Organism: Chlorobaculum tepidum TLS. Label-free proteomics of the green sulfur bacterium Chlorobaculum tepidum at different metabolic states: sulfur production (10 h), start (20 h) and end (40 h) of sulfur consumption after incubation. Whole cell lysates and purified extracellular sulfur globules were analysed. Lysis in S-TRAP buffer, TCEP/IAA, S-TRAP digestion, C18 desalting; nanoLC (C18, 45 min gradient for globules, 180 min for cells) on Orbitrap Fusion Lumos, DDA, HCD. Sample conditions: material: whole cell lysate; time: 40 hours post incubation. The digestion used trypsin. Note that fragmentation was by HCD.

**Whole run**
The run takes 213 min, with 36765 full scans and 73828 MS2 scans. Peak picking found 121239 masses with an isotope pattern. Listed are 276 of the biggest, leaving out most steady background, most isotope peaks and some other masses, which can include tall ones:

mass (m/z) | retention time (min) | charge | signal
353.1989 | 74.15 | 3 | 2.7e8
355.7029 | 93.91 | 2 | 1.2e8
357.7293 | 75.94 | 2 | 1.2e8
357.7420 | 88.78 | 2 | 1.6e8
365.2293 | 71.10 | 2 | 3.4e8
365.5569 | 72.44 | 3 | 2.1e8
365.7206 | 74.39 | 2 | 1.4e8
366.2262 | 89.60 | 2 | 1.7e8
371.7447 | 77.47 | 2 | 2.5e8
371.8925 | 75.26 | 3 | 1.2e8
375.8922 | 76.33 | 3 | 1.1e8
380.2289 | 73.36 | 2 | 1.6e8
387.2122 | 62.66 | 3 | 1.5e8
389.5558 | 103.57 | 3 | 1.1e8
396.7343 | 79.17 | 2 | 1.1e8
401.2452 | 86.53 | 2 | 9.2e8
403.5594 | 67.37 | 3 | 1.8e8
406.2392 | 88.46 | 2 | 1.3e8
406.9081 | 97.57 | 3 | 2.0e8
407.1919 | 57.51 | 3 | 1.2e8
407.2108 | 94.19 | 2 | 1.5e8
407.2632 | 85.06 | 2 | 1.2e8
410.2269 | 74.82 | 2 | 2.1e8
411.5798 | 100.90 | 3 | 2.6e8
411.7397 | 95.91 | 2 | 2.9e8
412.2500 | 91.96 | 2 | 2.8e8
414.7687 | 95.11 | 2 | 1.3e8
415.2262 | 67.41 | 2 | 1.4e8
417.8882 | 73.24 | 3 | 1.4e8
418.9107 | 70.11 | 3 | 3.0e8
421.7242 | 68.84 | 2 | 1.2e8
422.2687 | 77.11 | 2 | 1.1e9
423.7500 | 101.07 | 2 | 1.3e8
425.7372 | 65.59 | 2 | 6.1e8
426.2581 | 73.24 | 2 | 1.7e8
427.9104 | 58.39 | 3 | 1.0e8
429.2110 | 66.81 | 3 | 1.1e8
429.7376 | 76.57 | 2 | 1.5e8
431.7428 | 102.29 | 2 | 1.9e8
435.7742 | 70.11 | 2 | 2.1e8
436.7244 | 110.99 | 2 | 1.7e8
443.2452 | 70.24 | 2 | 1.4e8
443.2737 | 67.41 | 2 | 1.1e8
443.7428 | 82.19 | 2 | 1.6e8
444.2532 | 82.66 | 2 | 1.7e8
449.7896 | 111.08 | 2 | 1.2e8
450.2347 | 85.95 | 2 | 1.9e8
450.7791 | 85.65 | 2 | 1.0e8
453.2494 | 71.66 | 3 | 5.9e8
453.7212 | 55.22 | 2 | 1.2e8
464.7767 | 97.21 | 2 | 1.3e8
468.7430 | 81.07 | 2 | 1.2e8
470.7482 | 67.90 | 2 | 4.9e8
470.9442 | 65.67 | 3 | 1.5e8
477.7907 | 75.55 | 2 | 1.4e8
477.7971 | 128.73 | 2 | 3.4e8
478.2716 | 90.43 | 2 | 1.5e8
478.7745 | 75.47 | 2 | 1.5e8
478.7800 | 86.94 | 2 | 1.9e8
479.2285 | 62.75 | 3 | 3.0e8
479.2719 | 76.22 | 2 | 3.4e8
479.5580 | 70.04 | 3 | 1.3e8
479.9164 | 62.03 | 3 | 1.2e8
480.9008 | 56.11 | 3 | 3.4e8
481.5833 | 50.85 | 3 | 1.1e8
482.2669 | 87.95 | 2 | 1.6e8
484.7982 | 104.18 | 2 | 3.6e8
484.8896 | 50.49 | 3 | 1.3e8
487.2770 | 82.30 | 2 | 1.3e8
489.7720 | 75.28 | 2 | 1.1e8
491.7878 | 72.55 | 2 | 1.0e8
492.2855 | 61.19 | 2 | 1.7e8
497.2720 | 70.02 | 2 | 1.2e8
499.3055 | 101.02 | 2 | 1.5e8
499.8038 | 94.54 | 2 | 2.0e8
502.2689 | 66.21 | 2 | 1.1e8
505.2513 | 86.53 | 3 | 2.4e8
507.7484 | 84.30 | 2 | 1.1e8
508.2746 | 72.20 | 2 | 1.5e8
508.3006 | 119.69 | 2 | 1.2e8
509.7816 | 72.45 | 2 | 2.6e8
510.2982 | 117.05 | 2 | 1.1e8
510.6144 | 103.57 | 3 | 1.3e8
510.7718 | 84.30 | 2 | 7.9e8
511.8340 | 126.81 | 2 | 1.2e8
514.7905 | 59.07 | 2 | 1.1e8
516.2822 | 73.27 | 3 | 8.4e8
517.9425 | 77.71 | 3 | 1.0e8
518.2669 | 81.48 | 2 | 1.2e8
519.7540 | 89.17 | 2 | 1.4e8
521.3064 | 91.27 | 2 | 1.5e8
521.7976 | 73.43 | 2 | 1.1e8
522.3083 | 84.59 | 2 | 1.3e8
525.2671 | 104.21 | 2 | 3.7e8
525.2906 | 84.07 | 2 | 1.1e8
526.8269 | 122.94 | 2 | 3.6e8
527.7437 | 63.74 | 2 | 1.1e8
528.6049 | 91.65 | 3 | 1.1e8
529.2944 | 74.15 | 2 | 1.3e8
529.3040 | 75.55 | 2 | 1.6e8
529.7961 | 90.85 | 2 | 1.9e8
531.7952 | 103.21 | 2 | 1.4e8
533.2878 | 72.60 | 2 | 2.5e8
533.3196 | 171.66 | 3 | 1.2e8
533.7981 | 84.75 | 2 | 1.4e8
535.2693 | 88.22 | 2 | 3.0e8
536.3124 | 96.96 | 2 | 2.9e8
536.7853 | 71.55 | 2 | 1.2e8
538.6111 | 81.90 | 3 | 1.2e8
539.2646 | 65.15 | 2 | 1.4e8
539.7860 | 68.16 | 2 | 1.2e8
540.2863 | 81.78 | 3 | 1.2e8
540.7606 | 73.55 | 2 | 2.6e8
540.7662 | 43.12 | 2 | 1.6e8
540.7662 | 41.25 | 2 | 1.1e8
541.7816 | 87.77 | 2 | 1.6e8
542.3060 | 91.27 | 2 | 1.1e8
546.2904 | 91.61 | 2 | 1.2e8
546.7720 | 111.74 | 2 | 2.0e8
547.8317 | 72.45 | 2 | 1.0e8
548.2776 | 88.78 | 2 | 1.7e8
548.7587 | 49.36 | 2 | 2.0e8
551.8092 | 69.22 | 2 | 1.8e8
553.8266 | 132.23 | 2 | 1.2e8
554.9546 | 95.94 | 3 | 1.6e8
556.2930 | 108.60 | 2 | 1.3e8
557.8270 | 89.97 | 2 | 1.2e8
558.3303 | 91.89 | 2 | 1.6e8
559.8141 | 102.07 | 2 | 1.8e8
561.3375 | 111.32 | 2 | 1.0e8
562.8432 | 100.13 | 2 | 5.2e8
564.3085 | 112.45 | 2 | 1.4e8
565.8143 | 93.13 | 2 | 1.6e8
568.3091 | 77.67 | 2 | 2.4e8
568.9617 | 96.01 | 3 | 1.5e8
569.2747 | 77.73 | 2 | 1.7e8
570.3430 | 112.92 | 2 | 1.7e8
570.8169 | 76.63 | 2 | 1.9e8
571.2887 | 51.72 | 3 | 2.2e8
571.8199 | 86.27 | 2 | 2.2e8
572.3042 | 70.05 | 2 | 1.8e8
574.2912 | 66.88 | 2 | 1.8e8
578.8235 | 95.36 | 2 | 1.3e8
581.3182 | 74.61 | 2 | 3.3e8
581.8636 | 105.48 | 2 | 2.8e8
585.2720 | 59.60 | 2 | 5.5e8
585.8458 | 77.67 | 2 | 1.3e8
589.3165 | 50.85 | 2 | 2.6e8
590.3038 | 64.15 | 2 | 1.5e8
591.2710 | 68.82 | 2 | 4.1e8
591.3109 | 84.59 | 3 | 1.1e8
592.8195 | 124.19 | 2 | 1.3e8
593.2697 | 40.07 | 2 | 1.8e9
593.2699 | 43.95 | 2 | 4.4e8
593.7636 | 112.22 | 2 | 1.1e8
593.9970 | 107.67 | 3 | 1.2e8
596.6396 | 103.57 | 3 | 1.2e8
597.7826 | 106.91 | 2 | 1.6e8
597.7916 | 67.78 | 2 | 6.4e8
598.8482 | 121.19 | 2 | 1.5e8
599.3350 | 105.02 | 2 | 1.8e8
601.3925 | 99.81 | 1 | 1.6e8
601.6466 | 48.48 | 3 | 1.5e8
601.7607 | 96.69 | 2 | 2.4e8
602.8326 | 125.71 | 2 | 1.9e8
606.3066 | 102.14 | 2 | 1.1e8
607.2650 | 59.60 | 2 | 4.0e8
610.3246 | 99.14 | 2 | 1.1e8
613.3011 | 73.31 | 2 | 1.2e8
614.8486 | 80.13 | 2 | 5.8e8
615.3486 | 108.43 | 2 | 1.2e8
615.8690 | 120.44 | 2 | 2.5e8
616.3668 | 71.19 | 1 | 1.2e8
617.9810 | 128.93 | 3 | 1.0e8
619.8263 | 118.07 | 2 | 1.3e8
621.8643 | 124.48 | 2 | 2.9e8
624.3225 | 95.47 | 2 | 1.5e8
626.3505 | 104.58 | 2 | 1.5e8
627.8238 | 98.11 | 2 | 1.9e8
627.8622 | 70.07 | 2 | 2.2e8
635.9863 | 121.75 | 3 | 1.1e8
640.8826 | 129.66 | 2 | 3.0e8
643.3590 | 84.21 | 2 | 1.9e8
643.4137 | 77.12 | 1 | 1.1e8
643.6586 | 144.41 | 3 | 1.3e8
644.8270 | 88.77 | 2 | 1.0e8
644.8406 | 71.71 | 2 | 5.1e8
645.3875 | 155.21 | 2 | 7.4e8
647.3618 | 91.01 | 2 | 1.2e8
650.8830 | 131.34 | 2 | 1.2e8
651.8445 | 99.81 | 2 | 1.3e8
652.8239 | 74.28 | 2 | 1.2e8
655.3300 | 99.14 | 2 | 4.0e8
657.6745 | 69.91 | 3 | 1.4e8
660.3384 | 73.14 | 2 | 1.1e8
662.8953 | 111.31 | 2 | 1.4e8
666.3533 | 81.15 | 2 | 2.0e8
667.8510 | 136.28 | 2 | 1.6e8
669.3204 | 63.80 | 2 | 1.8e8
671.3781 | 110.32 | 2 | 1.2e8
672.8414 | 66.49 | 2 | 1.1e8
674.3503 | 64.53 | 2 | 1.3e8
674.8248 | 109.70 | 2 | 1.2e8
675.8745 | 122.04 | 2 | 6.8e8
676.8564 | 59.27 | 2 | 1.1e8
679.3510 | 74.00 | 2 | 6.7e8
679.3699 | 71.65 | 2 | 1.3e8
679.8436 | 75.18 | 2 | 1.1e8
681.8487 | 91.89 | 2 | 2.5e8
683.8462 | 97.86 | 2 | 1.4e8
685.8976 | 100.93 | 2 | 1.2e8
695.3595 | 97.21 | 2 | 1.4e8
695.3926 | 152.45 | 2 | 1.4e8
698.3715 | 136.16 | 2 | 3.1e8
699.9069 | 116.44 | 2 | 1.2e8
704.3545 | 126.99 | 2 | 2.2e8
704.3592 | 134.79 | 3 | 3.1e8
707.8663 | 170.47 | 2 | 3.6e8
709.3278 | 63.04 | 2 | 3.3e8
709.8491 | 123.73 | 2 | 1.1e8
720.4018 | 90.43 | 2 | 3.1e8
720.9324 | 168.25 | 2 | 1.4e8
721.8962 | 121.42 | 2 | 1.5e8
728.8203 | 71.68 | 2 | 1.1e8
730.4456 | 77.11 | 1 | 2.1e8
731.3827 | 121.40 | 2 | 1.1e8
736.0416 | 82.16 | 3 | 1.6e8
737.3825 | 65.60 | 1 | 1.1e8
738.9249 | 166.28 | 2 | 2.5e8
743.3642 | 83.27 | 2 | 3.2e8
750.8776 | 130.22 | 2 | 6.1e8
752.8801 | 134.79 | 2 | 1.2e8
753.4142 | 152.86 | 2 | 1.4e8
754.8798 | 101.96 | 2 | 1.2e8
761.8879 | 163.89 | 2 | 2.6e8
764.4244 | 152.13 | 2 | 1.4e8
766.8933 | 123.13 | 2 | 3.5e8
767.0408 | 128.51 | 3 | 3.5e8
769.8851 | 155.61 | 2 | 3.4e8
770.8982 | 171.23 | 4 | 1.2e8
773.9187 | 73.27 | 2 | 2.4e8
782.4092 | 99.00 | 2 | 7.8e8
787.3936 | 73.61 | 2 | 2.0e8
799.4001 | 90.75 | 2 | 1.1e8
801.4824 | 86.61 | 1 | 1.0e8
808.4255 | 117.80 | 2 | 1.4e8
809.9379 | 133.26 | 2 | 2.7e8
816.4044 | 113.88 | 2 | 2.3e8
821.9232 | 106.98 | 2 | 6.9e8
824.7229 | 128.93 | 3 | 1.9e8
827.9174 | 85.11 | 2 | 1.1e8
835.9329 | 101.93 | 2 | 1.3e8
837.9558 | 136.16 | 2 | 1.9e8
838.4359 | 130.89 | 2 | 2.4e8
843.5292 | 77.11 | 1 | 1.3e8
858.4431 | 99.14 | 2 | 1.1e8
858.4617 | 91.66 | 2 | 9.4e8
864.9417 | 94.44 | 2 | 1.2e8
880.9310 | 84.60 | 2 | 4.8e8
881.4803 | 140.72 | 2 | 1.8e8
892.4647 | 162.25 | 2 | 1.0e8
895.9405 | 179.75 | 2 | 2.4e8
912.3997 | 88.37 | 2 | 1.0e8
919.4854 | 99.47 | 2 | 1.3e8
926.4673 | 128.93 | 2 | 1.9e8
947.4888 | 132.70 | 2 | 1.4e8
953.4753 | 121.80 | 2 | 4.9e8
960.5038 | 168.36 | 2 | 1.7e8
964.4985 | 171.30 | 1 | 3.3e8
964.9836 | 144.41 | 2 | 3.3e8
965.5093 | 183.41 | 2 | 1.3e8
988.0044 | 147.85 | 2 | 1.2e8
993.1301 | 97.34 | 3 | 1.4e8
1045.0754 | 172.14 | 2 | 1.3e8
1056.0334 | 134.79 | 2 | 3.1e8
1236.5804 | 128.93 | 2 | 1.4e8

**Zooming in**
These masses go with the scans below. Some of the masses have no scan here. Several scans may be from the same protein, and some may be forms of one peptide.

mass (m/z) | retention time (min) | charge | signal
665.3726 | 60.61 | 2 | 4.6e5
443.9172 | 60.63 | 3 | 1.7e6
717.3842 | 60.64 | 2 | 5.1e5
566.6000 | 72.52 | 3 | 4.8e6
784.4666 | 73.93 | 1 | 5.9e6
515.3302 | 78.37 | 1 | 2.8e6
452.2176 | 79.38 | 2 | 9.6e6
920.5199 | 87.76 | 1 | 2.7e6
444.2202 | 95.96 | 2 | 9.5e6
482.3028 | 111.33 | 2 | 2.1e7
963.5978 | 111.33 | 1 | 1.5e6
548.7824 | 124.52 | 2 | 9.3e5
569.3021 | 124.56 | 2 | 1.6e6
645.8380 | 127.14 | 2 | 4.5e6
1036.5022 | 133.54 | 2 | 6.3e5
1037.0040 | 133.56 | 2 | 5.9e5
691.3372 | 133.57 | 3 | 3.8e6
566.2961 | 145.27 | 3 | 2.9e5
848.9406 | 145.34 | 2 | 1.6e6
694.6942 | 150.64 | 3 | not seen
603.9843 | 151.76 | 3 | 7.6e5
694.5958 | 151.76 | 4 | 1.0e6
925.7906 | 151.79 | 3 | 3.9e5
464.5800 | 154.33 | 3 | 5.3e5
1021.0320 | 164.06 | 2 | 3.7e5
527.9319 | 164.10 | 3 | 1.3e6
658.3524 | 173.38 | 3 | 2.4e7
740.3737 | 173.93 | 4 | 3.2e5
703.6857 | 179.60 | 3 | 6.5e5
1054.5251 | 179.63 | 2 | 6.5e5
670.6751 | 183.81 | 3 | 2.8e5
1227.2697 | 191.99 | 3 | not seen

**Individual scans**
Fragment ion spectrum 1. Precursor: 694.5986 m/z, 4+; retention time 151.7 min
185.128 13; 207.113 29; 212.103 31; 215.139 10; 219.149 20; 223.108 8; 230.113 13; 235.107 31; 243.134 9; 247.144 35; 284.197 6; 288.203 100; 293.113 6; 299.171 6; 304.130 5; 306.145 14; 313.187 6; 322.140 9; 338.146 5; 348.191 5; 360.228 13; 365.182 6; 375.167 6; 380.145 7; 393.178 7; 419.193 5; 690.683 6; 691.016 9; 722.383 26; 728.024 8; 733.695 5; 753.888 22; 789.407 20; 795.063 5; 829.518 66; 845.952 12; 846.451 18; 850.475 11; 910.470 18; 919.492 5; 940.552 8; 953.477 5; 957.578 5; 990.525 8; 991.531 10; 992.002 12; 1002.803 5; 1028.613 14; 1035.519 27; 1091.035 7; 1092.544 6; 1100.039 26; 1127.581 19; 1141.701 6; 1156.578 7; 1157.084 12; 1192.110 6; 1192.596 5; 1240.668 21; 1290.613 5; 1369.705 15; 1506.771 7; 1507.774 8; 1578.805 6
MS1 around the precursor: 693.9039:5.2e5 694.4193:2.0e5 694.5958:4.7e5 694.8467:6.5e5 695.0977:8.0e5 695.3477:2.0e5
Fragment assignments:
185.128,int AL
207.113,int AY-CO
212.103,b3-H2O
215.139,int LE-CO
230.113,b3
235.107,int AY
243.134,int LE
288.203,y2
293.113,int YE
304.130,int SAY-H2O
306.145,int AYA
322.140,int SAY
338.146,int AHE
348.191,int YAL
365.182,a4
375.167,b4-H2O
380.145,int ESY
393.178,b4
690.683,y18+++
691.016,y18+++ isotope
722.383,y6
733.695,y19+++
753.888,y13++
789.407,y14++
795.063,y21+++
845.952,y15++
846.451,y15++ isotope
850.475,y7
910.470,y16++
992.002,y17++
1035.519,y18++
1091.035,y19-H2O++
1100.039,y19++
1127.581,y10
1156.578,y20++
1157.084,y20++ isotope
1192.110,y21++
1240.668,y11
1369.705,y12
1506.771,y13
1507.774,y13 isotope
Suggested sequence: ASAYALESYEIAHELGGYKGYVDLR, probability 99%
From: Alpha-amylase family protein (CT0304, Q8KFM2)
Likely co-fragmented peptide: VFIAQPPLYLVK (2+, m/z 694.42): b2 247.144, b3 360.228, y7 829.518, y8 957.578, y9 1028.613, y10 1141.701

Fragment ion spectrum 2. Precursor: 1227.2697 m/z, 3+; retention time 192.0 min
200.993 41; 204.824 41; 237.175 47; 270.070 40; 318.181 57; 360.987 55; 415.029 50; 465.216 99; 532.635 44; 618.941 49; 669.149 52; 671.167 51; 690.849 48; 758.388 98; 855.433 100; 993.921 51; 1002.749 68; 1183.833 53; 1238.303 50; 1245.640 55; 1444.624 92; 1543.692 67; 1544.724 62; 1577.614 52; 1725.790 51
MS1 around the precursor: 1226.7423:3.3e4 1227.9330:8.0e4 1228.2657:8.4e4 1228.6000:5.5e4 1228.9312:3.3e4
Fragment assignments:
318.181,b3
465.216,b4
758.388,b7
855.433,b8
1444.624,y13
1543.692,y14
Suggested sequence: FGLM[Oxidation]PPVPLNAEELNAVAAWVWDQNTGGNWGPGR, probability 60%
From: C-type cytochrome, putative (CT2026, Q8KAX5), if the peptide is right

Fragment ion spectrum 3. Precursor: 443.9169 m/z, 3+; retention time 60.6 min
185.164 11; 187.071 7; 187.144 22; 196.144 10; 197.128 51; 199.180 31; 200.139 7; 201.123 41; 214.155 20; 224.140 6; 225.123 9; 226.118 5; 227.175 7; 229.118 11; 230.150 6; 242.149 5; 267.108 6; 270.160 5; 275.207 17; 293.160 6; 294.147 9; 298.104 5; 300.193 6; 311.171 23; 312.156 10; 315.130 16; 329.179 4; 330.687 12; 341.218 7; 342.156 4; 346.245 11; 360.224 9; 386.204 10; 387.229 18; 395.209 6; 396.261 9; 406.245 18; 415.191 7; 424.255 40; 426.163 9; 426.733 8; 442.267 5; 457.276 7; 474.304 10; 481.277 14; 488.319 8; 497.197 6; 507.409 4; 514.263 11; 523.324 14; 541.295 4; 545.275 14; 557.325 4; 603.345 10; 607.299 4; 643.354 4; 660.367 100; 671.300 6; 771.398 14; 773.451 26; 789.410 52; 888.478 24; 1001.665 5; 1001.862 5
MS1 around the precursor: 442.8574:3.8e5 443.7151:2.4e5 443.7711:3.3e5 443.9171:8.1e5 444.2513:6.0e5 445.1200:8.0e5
Fragment assignments:
187.071,int EG
200.139,int AK
201.123,int IS
214.155,a2
224.140,b2-H2O
225.123,b2-NH3
229.118,int VE
242.149,b2
275.207,y2
300.193,int SLV
311.171,b3-H2O
312.156,b3-NH3
315.130,int GEQ
329.179,b3
330.687,y6++
346.245,y3
386.204,y7-H2O++
395.209,y7++
424.255,b4-H2O
442.267,b4
457.276,y4-NH3
474.304,y4
523.324,b5-H2O
603.345,y5
660.367,y6
771.398,y7-H2O
789.410,y7
888.478,y8
Suggested sequence: QISLVEGEQAKK, probability 99%
From: Alpha-amylase family protein (CT0304, Q8KFM2)

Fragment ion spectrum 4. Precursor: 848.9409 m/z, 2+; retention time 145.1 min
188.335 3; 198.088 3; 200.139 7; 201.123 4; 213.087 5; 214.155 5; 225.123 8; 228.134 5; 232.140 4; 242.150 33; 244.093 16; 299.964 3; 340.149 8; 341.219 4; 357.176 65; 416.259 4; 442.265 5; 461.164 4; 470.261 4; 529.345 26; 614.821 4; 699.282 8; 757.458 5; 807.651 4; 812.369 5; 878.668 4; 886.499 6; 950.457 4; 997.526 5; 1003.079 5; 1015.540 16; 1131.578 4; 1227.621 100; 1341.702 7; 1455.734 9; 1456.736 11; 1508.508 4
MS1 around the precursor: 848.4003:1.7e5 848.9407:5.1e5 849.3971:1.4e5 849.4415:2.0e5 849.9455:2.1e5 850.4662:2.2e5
Fragment assignments:
213.087,int PD
214.155,a2
225.123,b2-NH3
232.140,y2
242.150,b2
244.093,int QD
340.149,b3-NH3
357.176,b3
416.259,y4
442.265,a4
470.261,b4
529.345,y5
699.282,int PDEELD
757.458,y7
886.499,y8
997.526,y9-H2O
1015.540,y9
1227.621,y11
1455.734,y13
1456.736,y13 isotope
Suggested sequence: LQDIPDEELDLLAGR, probability 99%
From: Alpha-amylase family protein (CT0304, Q8KFM2)

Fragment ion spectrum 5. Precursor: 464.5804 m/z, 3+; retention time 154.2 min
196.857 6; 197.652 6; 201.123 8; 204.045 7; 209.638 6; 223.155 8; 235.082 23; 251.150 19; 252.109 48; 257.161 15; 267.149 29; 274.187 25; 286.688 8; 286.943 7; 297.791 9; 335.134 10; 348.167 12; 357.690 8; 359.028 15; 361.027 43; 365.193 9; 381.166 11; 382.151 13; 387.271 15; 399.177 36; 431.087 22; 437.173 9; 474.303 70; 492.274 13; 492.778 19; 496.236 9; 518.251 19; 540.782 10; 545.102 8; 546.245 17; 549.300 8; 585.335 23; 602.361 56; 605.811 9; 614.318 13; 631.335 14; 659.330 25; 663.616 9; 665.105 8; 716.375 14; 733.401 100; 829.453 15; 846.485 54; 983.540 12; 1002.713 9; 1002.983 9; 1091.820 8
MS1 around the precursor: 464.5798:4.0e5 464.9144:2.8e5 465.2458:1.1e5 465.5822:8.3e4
Fragment assignments:
201.123,int SI
223.155,int HL-CO
251.150,int HL
252.109,int NH
257.161,y2-NH3
267.149,a2
274.187,y2
365.193,int NHL
387.271,y3
399.177,int FNH
474.303,y4
492.274,y8++
496.236,int NHLM
518.251,a4
540.782,y9-NH3++
546.245,b4
549.300,y9++
585.335,y5-NH3
602.361,y5
614.318,y10-NH3++
631.335,a5
659.330,b5
716.375,y6-NH3
733.401,y6
829.453,y7-NH3
846.485,y7
983.540,y8
Suggested sequence: FFNHLMQSIVR, probability 99%
From: Transcription antitermination protein NusB (nusB, Q8KBS4)

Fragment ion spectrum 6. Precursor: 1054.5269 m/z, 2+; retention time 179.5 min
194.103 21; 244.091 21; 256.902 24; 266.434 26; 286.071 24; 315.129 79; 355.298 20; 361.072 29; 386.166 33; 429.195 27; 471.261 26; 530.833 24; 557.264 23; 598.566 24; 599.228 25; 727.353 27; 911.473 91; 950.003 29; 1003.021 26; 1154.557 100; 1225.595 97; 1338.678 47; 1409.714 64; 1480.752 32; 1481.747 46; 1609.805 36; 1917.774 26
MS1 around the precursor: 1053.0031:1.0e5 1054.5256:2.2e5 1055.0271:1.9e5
Fragment assignments:
244.091,int QD
315.129,b3
386.166,b4
429.195,int DALE
727.353,y6
911.473,y8
1154.557,y11
1225.595,y12
1338.678,y13
1409.714,y14
1480.752,y15
1481.747,y15 isotope
1609.805,y16
Suggested sequence: AQDALEAALAGADALGFNFSR, probability 99%
From: N-(5'-phosphoribosyl)anthranilate isomerase (trpF, Q8KEH1)

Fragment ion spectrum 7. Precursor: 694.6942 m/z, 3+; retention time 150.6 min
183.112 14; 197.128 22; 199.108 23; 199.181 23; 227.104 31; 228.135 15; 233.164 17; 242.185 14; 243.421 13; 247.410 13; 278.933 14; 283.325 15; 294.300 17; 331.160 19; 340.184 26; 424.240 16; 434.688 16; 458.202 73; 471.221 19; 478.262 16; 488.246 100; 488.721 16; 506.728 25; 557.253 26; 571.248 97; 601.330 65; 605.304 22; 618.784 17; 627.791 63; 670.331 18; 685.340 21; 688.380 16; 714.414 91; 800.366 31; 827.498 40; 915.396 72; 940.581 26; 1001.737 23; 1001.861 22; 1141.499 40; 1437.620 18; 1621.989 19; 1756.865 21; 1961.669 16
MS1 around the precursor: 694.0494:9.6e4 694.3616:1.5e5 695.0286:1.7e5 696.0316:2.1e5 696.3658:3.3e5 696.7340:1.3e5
Fragment assignments:
199.108,int PT
227.104,int PE
340.184,int PEL
458.202,b7++
471.221,y4-NH3
488.246,y4
506.728,b8++
571.248,b9++
601.330,y5
618.784,b10-H2O++
627.791,b10++
685.340,b5
714.414,y6
800.366,b6
827.498,y7
915.396,b7
940.581,y8
1141.499,b9
Suggested sequence: DRYHLDDPELLLLPTDR with an M+1 precursor, probability 99%
From: Alpha-amylase family protein (CT0304, Q8KFM2)

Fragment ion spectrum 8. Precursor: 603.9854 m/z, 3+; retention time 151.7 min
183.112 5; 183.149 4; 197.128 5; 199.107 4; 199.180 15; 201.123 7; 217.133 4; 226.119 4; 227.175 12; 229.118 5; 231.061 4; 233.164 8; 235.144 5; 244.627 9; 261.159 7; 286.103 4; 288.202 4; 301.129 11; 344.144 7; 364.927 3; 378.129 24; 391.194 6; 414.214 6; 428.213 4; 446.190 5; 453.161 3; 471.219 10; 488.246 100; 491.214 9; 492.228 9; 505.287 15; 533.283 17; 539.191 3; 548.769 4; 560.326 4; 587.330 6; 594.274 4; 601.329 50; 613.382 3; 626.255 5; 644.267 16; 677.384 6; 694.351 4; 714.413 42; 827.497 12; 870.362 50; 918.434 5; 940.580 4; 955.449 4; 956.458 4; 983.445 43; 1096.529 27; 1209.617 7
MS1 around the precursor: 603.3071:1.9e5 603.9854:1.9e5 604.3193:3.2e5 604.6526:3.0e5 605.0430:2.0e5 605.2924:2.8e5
Fragment assignments:
199.107,int PT
199.180,int LL-CO
201.123,int LD-CO
227.175,int LL
229.118,int LD
231.061,int DD
244.627,y4++
301.129,b2
344.144,int LDD
391.194,y3
414.214,b3
471.219,y4-NH3
488.246,y4
492.228,b8++
548.769,b9++
601.329,y5
626.255,b5-H2O
644.267,b5
714.413,y6
827.497,y7
870.362,b7
940.580,y8
955.449,a8
956.458,a8 isotope
983.445,b8
1096.529,b9
1209.617,b10
Suggested sequence: YHLDDPELLLLPTDR, probability 99%
From: Alpha-amylase family protein (CT0304, Q8KFM2)

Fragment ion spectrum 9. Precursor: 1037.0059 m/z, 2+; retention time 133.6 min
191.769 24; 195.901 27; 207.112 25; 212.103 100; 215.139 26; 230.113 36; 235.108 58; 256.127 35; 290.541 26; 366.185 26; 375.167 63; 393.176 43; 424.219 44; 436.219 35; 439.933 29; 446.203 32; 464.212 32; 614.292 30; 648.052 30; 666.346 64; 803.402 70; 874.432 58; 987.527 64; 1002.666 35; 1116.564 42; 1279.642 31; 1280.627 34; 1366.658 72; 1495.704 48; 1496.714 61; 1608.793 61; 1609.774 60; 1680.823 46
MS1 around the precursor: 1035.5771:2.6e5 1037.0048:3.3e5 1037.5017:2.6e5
Fragment assignments:
207.112,int AY-CO
212.103,b3-H2O
230.113,b3
235.108,int AY
375.167,b4-H2O
393.176,b4
424.219,y4
436.219,a5
446.203,b5-H2O
464.212,b5
666.346,y6
803.402,y7
874.432,y8
987.527,y9
1116.564,y10
1279.642,y11
1366.658,y12
1495.704,y13
1496.714,y13 isotope
1608.793,y14
Suggested sequence: ASAYALESYEIAHELGGYK with an M+1 precursor, probability 99%
From: Alpha-amylase family protein (CT0304, Q8KFM2)

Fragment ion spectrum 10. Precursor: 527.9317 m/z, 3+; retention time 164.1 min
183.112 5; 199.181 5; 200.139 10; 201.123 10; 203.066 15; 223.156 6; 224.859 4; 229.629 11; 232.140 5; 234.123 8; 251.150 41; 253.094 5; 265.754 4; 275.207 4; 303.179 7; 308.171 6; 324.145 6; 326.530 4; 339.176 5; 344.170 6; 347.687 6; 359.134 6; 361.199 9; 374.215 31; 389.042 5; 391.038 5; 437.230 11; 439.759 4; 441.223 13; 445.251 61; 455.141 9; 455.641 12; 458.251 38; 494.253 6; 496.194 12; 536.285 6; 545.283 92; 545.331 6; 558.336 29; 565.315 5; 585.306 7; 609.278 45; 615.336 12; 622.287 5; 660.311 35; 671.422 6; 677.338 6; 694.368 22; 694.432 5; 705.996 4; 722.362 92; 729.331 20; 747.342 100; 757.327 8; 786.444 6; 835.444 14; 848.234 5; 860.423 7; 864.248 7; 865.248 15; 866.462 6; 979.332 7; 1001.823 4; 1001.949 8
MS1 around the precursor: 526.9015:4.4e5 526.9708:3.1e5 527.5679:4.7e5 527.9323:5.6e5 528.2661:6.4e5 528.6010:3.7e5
Fragment assignments:
183.112,int LS-H2O
201.123,int LS
203.066,int SD
223.156,a2
229.629,y3++
251.150,b2
324.145,int HW
344.170,y2-NH3
359.134,int WGD
361.199,y2
437.230,b3
441.223,y3-NH3
458.251,y3
494.253,b4
496.194,int HWGD
545.283,y4
609.278,b5
660.311,y5
694.368,a6
722.362,b6
729.331,y6-H2O
747.342,y6
835.444,b7
860.423,y7
Suggested sequence: LHWGDLLSDSPWR, probability 99%
From: Alpha-amylase family protein (CT0304, Q8KFM2)

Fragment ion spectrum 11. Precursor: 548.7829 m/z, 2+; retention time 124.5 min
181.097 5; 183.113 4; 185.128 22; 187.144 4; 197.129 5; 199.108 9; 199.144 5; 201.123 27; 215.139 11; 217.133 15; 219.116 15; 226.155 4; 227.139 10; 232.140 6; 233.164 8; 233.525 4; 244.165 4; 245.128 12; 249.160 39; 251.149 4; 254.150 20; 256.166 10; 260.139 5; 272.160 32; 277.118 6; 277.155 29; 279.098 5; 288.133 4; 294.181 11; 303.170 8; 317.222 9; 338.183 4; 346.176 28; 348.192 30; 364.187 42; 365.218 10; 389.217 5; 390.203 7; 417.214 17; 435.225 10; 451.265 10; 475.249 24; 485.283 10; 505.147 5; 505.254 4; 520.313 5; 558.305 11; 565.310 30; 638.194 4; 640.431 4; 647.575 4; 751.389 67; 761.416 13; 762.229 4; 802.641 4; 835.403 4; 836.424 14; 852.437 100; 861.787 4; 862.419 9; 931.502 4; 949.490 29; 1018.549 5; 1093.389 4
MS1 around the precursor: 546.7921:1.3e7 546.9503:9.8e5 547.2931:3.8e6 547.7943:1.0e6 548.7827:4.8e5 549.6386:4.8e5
Fragment assignments:
217.133,a2
245.128,b2
338.183,y2
346.176,b3
451.265,y3
475.249,y7++
565.310,y4
751.389,y5
835.403,y6-NH3
852.437,y6
949.490,y7
Suggested sequence: FPTWNIYR, probability 99%
From: Alpha-amylase family protein (CT0304, Q8KFM2)

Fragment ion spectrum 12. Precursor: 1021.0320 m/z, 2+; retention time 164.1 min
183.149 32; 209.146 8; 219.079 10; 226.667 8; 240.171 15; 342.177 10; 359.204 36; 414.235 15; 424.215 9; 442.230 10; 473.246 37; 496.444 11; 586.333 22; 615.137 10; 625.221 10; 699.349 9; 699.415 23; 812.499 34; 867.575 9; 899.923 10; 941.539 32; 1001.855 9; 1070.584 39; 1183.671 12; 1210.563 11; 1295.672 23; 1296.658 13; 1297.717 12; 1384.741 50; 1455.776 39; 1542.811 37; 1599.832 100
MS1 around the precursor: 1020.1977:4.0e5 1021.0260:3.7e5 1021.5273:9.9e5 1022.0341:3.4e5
Fragment assignments:
342.177,y3-NH3
359.204,y3
414.235,a5
424.215,b5-H2O
442.230,b5
473.246,y4
586.333,y5
699.415,y6
812.499,y7
941.539,y8
1070.584,y9
1183.671,y10
1297.717,y11
1384.741,y12
1455.776,y13
1542.811,y14
1599.832,y15
Suggested sequence: SSGPIGSASNLEELLLNPSR, probability 99%
From: Alpha-amylase family protein (CT0304, Q8KFM2)

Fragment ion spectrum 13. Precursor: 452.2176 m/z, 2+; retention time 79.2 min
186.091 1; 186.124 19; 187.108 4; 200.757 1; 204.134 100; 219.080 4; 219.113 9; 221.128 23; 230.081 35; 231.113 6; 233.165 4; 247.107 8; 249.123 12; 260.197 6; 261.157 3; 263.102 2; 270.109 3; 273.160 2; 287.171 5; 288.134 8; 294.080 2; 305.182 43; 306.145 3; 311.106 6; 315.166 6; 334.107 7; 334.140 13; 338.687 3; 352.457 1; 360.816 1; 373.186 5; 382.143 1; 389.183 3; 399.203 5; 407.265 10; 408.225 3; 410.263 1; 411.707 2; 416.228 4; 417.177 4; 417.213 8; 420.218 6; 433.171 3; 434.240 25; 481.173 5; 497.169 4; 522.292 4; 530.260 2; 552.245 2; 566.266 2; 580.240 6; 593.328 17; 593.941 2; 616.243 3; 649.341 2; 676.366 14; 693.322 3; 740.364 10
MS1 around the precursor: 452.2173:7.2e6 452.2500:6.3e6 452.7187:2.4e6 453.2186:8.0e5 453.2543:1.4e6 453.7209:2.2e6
Fragment assignments:
247.107,b2-CH4SO
260.197,y2
311.106,b2
382.143,b3
407.265,y3
420.218,precursor-CH4SO++
433.171,b4-CH4SO
497.169,b4
522.292,y4
580.240,b5-CH4SO
593.328,y5
676.366,y6-CH4SO
693.322,b6-CH4SO
740.364,y6
Suggested sequence: YM[Oxidation]ADFIK, probability 90%
From: C-type cytochrome, putative (CT2026, Q8KAX5)

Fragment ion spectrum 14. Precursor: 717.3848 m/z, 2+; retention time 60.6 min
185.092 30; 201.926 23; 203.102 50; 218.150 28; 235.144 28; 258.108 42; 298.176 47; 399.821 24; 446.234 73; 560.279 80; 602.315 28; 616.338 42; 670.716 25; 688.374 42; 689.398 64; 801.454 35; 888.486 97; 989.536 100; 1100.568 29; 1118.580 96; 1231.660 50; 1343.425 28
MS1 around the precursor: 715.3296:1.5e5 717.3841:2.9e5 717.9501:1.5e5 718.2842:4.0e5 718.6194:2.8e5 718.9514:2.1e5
Fragment assignments:
185.092,b2-H2O
203.102,b2
298.176,b3-H2O
446.234,y4
560.279,y5
616.338,y11++
688.374,y6
801.454,y7
888.486,y8
989.536,y9
1100.568,y10-H2O
1118.580,y10
1231.660,y11
Suggested sequence: TTLETSLKNPSSR, probability 99%
From: Alpha-amylase family protein (CT0304, Q8KFM2)

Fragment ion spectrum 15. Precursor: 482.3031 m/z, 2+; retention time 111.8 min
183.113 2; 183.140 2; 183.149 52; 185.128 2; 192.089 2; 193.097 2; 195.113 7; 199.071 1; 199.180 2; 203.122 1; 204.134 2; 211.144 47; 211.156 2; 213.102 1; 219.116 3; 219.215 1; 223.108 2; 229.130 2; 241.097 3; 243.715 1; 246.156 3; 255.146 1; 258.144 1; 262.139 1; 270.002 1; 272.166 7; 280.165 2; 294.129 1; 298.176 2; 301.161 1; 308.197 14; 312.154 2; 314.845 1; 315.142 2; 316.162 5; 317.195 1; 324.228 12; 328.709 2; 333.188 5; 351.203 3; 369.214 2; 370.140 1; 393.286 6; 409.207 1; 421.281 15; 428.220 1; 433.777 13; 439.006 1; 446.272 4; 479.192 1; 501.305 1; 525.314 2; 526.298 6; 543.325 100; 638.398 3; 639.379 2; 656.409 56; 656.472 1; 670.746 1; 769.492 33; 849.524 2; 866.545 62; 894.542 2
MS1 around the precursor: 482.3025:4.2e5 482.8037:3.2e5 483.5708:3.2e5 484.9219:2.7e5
Fragment assignments:
183.149,int PI-CO
195.113,b2
211.144,int PI
229.130,y2-NH3
246.156,y2
272.166,y5++
280.165,int PIS-H2O
298.176,int PIS
308.197,b3
316.162,y3-NH3
324.228,int PIL
328.709,y6++
333.188,y3
369.214,int PISA
393.286,a4
421.281,b4
433.777,y8++
446.272,y4
525.314,y5-H2O
526.298,y5-NH3
543.325,y5
638.398,y6-H2O
639.379,y6-NH3
656.409,y6
769.492,y7
849.524,y8-NH3
866.545,y8
Suggested sequence: PPILPISAR, probability 99%
From: C-type cytochrome, putative (CT2026, Q8KAX5)

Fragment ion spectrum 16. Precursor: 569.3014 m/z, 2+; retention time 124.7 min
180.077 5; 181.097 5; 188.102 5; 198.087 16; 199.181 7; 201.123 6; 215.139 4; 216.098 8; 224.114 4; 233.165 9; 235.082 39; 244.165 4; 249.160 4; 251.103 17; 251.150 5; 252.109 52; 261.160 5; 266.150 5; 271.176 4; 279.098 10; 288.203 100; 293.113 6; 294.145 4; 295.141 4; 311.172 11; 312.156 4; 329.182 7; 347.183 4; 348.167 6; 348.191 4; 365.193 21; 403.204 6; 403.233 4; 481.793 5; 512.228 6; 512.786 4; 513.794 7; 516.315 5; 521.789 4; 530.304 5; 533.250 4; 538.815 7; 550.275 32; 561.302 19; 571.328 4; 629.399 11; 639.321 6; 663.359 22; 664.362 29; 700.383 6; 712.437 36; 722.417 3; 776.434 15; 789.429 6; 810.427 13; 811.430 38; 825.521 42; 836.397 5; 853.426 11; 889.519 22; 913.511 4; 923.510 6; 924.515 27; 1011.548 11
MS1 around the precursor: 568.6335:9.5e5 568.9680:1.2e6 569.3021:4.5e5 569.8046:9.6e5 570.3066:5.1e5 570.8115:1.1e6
Fragment assignments: no ion series assigned
Suggested sequence: no reliable match
Part of the spectrum fits: QSLFIFNNR (2+, m/z 569.80): b2 216.098, b3 329.182, y3 403.204, y4 550.275, y5 663.359, y6 810.427, y7 923.510

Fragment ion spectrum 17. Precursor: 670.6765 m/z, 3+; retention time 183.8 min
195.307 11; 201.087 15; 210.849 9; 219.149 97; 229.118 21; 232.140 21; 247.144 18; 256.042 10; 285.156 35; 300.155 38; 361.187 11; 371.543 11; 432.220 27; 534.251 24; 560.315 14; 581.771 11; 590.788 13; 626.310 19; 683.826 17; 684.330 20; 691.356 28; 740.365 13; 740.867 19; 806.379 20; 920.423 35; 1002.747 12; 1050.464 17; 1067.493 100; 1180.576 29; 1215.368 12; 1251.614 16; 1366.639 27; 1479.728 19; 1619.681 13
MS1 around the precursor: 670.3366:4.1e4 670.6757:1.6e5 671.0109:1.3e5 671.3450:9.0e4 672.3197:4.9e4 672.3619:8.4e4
Fragment assignments:
201.087,int AE
219.149,a2
229.118,int LD
232.140,y2
247.144,b2
285.156,int NGI
300.155,int LDA
361.187,b3
432.220,y4
534.251,y9++
560.315,y5
590.788,y10++
626.310,y11++
683.826,y12++
684.330,y12++ isotope
691.356,y6
740.365,y13++
740.867,y13++ isotope
806.379,y7
920.423,y8
1050.464,y9-NH3
1067.493,y9
1180.576,y10
1251.614,y11
1366.639,y12
1479.728,y13
Suggested sequence: FVNGILDAIFNDMKAEGR, probability 99%
From: Transcription antitermination protein NusB (nusB, Q8KBS4)

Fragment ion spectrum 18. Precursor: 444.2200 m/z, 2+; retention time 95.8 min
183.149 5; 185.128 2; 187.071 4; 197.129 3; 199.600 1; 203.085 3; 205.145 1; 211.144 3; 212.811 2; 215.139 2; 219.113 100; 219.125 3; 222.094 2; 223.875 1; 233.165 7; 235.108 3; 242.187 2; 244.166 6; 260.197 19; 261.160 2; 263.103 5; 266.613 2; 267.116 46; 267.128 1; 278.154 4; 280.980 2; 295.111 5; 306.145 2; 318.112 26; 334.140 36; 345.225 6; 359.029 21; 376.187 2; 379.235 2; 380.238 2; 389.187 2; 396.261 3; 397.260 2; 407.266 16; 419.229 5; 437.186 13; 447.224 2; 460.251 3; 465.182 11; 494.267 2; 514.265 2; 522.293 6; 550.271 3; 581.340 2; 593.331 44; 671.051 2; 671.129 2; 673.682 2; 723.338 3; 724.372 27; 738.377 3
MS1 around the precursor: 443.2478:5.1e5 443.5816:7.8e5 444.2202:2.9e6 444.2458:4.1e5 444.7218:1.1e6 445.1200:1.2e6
Against scan 13, the neutral mass is about 16.00 Da lighter. Recurring here: that scan's y2, y3, y4 and y5. Shifted by that mass: that scan's b2 to 295.111, y6 to 724.372.
Fragment assignments:
242.187,y2-H2O
260.197,y2
267.116,a2
295.111,b2
318.112,int MAD
334.140,int ADF
376.187,int DFI
407.266,y3
447.224,int ADFI
465.182,int MADF
522.293,y4
593.331,y5
724.372,y6
Suggested sequence: YMADFIK, probability 99%
From: C-type cytochrome, putative (CT2026, Q8KAX5)

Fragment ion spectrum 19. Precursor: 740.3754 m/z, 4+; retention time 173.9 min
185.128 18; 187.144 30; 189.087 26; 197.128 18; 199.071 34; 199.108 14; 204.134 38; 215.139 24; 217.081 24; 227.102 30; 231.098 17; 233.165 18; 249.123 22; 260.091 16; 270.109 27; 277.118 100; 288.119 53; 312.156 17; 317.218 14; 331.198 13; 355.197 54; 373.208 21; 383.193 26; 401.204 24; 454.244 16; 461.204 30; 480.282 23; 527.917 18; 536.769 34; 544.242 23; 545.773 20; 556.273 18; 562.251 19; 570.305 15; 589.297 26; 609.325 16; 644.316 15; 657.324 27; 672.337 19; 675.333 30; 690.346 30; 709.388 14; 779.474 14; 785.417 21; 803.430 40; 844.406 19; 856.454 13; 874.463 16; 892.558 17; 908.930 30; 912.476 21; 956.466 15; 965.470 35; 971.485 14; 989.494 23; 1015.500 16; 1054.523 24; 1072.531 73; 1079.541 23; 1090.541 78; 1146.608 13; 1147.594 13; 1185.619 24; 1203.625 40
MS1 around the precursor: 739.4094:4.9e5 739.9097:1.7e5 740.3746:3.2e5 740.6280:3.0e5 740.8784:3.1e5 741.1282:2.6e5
Fragment assignments:
189.087,b2
204.134,y2
317.218,y3
480.282,y4
556.273,b6-H2O
609.325,y5
844.406,y14++
908.930,y15++
912.476,b10-H2O
956.466,y16-H2O++
965.470,y16++
Suggested sequence: TSGLQSAALTVLESETSHWHTIEYLGK, probability 90%
From: Alpha-amylase family protein (CT0304, Q8KFM2)

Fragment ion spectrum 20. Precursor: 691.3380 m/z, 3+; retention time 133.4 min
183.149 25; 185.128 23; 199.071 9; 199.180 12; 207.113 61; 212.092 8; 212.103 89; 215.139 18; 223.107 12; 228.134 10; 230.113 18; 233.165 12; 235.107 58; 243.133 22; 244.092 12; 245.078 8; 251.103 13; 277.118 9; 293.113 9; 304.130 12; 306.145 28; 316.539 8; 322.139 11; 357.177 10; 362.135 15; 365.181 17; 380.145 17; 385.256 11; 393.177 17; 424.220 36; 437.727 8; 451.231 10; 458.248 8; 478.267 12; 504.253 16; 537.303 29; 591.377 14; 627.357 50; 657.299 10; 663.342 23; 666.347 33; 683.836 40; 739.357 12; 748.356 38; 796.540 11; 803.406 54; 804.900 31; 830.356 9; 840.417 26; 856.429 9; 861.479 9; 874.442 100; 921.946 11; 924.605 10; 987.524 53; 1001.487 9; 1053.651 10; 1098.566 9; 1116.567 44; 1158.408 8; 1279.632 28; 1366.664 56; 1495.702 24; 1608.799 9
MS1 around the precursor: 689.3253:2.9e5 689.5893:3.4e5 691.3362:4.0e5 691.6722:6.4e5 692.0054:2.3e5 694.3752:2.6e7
Compared with scan 1, the neutral mass is about 703.37 Da lighter. Shared peaks include that scan's b3 and b4. Moved by the same mass, divided by the ion's charge: scan 1's y11 to 537.303 (y5 here), y12 to 666.347 (y6 here), y13 to 803.406 (y7 here), y14++ to 437.727 (y8++ here), y18++ to 683.836 (y12++ here).
Fragment assignments:
185.128,int AL
207.113,int AY-CO
212.103,b3-H2O
215.139,int LE-CO
223.107,int SY-CO
228.134,int LGG
230.113,b3
235.107,int AY
243.133,int LE
251.103,int SY
293.113,int YE
304.130,int SAY-H2O
306.145,int AYA
322.139,int SAY
357.177,int ELGG
362.135,int ESY-H2O
365.181,a4
380.145,int ESY
393.177,b4
424.220,y4
437.727,y8++
451.231,int EIAH
537.303,y5
666.347,y6
683.836,y12++
739.357,y13-H2O++
748.356,y13++
803.406,y7
804.900,y14++
840.417,y15++
856.429,y8-H2O
874.442,y8
921.946,y16++
987.524,y9
1098.566,y10-H2O
1116.567,y10
1279.632,y11
1366.664,y12
1495.702,y13
1608.799,y14
Suggested sequence: ASAYALESYEIAHELGGYK, probability 99%
From: Alpha-amylase family protein (CT0304, Q8KFM2)

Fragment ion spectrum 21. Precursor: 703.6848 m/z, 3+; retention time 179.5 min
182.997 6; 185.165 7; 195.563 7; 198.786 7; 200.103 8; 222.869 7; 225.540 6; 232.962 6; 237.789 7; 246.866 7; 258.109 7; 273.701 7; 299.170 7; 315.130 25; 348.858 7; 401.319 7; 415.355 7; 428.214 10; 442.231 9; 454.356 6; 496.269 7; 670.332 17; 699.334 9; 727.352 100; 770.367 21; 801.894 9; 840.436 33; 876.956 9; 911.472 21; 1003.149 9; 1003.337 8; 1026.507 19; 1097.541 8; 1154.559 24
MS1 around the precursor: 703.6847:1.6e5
Fragment assignments:
200.103,b2
258.109,int ADA
315.130,b3
428.214,int QDAL
670.332,y5
699.334,b7
727.352,y6
770.367,b8
840.436,y7
911.472,y8
1026.507,y9
1097.541,y10
1154.559,y11
Suggested sequence: AQDALEAALAGADALGFNFSR with an M+1 precursor, probability 98%
From: N-(5'-phosphoribosyl)anthranilate isomerase (trpF, Q8KEH1)

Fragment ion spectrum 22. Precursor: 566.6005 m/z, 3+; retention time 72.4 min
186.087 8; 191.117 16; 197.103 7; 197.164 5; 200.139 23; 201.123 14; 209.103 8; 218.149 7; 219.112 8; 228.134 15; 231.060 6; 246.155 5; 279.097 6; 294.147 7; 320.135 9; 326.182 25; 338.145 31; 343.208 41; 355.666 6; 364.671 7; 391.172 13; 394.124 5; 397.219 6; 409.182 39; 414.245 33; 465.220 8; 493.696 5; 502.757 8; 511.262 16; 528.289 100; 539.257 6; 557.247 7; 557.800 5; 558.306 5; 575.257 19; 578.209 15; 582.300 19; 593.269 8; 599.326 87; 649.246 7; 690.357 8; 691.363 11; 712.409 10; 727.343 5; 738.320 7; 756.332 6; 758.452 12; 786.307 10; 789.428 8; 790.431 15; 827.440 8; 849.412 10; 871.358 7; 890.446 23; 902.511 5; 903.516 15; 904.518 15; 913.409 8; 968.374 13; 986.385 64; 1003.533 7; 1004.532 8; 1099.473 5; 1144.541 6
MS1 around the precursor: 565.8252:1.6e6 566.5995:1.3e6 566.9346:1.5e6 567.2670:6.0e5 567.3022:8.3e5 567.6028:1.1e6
Fragment assignments:
186.087,int AN
209.103,int AH
231.060,int DD
246.155,y2
279.097,int YD
320.135,b3-H2O
326.182,y3-NH3
338.145,b3
343.208,y3
391.172,b4-H2O
394.124,int YDD
397.219,y4-NH3
409.182,b4
414.245,y4
493.696,b9++
511.262,y5-NH3
528.289,y5
575.257,b6-H2O
578.209,int PSYDD
582.300,y6-NH3
593.269,b6
599.326,y6
712.409,y7
738.320,b7-H2O
756.332,b7
827.440,y8
871.358,b8
968.374,b9-H2O
986.385,b9
1099.473,b10
Suggested sequence: EAHAPSYDDLANAPAR, probability 99%
From: Alpha-amylase family protein (CT0304, Q8KFM2)

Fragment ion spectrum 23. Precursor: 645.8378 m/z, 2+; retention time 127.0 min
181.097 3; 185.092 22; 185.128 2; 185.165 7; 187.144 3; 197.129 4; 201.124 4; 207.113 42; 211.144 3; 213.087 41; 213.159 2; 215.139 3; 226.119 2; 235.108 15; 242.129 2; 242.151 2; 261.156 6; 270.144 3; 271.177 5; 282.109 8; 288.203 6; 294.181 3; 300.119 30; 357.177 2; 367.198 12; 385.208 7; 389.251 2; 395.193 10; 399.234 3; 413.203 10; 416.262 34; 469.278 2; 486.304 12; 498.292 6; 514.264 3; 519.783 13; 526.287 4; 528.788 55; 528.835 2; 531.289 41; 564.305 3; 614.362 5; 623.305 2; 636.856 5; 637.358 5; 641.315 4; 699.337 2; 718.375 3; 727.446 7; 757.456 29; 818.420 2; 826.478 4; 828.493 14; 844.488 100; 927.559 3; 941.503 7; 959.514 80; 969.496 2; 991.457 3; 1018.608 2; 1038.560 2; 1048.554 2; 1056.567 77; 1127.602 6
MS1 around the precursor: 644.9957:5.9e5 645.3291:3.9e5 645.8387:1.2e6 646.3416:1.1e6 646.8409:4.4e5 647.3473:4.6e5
Fragment assignments:
185.092,int PD-CO
201.124,int SL
207.113,a2
213.087,int PD
235.108,b2
242.151,int QL
271.177,y2-NH3
282.109,int PDS-H2O
288.203,y2
300.119,int PDS
357.177,int LDQ
399.234,y3-NH3
413.203,int PDSL
416.262,y3
514.264,y4-NH3
519.783,y9-H2O++
526.287,int PDSLL
528.788,y9++
531.289,y4
564.305,y10++
641.315,int PDSLLD
757.456,y6
826.478,y7-H2O
844.488,y7
941.503,y8-H2O
959.514,y8
1038.560,y9-H2O
1056.567,y9
1127.602,y10
Suggested sequence: YAPDSLLDQLR, probability 99%
From: Alpha-amylase family protein (CT0304, Q8KFM2)

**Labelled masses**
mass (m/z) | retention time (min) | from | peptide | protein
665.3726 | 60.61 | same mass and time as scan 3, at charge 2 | QISLVEGEQAKK | Alpha-amylase family protein (Q8KFM2)
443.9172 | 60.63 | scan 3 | QISLVEGEQAKK | Alpha-amylase family protein (Q8KFM2)
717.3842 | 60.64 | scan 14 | TTLETSLKNPSSR | Alpha-amylase family protein (Q8KFM2)
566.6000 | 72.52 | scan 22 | EAHAPSYDDLANAPAR | Alpha-amylase family protein (Q8KFM2)
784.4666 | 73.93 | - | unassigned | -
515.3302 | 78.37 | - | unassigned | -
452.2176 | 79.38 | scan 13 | YM[Oxidation]ADFIK | C-type cytochrome, putative (Q8KAX5)
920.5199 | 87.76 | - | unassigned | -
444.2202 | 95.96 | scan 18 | YMADFIK | C-type cytochrome, putative (Q8KAX5)
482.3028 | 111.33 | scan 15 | PPILPISAR | C-type cytochrome, putative (Q8KAX5)
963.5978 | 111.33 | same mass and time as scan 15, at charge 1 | PPILPISAR | C-type cytochrome, putative (Q8KAX5)
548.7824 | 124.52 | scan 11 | FPTWNIYR | Alpha-amylase family protein (Q8KFM2)
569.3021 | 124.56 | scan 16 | unassigned | -
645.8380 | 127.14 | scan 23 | YAPDSLLDQLR | Alpha-amylase family protein (Q8KFM2)
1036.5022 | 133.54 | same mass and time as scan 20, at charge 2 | ASAYALESYEIAHELGGYK | Alpha-amylase family protein (Q8KFM2)
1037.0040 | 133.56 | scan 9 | ASAYALESYEIAHELGGYK with an M+1 precursor | Alpha-amylase family protein (Q8KFM2)
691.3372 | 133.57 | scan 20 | ASAYALESYEIAHELGGYK | Alpha-amylase family protein (Q8KFM2)
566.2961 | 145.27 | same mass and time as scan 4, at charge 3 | LQDIPDEELDLLAGR | Alpha-amylase family protein (Q8KFM2)
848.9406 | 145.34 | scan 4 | LQDIPDEELDLLAGR | Alpha-amylase family protein (Q8KFM2)
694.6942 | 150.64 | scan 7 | DRYHLDDPELLLLPTDR with an M+1 precursor | Alpha-amylase family protein (Q8KFM2)
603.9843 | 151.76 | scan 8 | YHLDDPELLLLPTDR | Alpha-amylase family protein (Q8KFM2)
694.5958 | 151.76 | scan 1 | ASAYALESYEIAHELGGYKGYVDLR | Alpha-amylase family protein (Q8KFM2)
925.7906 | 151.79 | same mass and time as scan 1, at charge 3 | ASAYALESYEIAHELGGYKGYVDLR | Alpha-amylase family protein (Q8KFM2)
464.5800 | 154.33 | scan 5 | FFNHLMQSIVR | nusB
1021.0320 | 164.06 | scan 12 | SSGPIGSASNLEELLLNPSR | Alpha-amylase family protein (Q8KFM2)
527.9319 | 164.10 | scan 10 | LHWGDLLSDSPWR | Alpha-amylase family protein (Q8KFM2)
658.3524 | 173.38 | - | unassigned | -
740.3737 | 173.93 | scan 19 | TSGLQSAALTVLESETSHWHTIEYLGK | Alpha-amylase family protein (Q8KFM2)
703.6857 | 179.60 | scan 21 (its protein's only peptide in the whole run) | AQDALEAALAGADALGFNFSR with an M+1 precursor | trpF (rests on one peptide)
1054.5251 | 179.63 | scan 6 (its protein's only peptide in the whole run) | AQDALEAALAGADALGFNFSR | trpF (rests on one peptide)
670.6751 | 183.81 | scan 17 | FVNGILDAIFNDMKAEGR | nusB
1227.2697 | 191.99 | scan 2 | FGLM[Oxidation]PPVPLNAEELNAVAAWVWDQNTGGNWGPGR (uncertain) | C-type cytochrome, putative (Q8KAX5), if the peptide is right

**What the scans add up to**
- Scans 1, 3, 4, 7, 8, 9, 10, 11, 12, 14, 19, 20, 22 and 23: 13 peptides of Alpha-amylase family protein (CT0304, Q8KFM2). These scans cover residues 21-37, 54-65, 88-114, 119-126, 129-141, 191-221, 225-237, 274-289, 325-339 and 370-394 of its 1156 residues.
- Scans 5 and 17: 2 peptides of Transcription antitermination protein NusB (nusB, Q8KBS4). These scans cover residues 47-57 and 124-141 of its 164 residues.
- Scans 13, 15 and 18: 2 peptides of C-type cytochrome, putative (CT2026, Q8KAX5). These scans cover residues 68-76 and 90-96 of its 156 residues. Scan 2 may belong here too.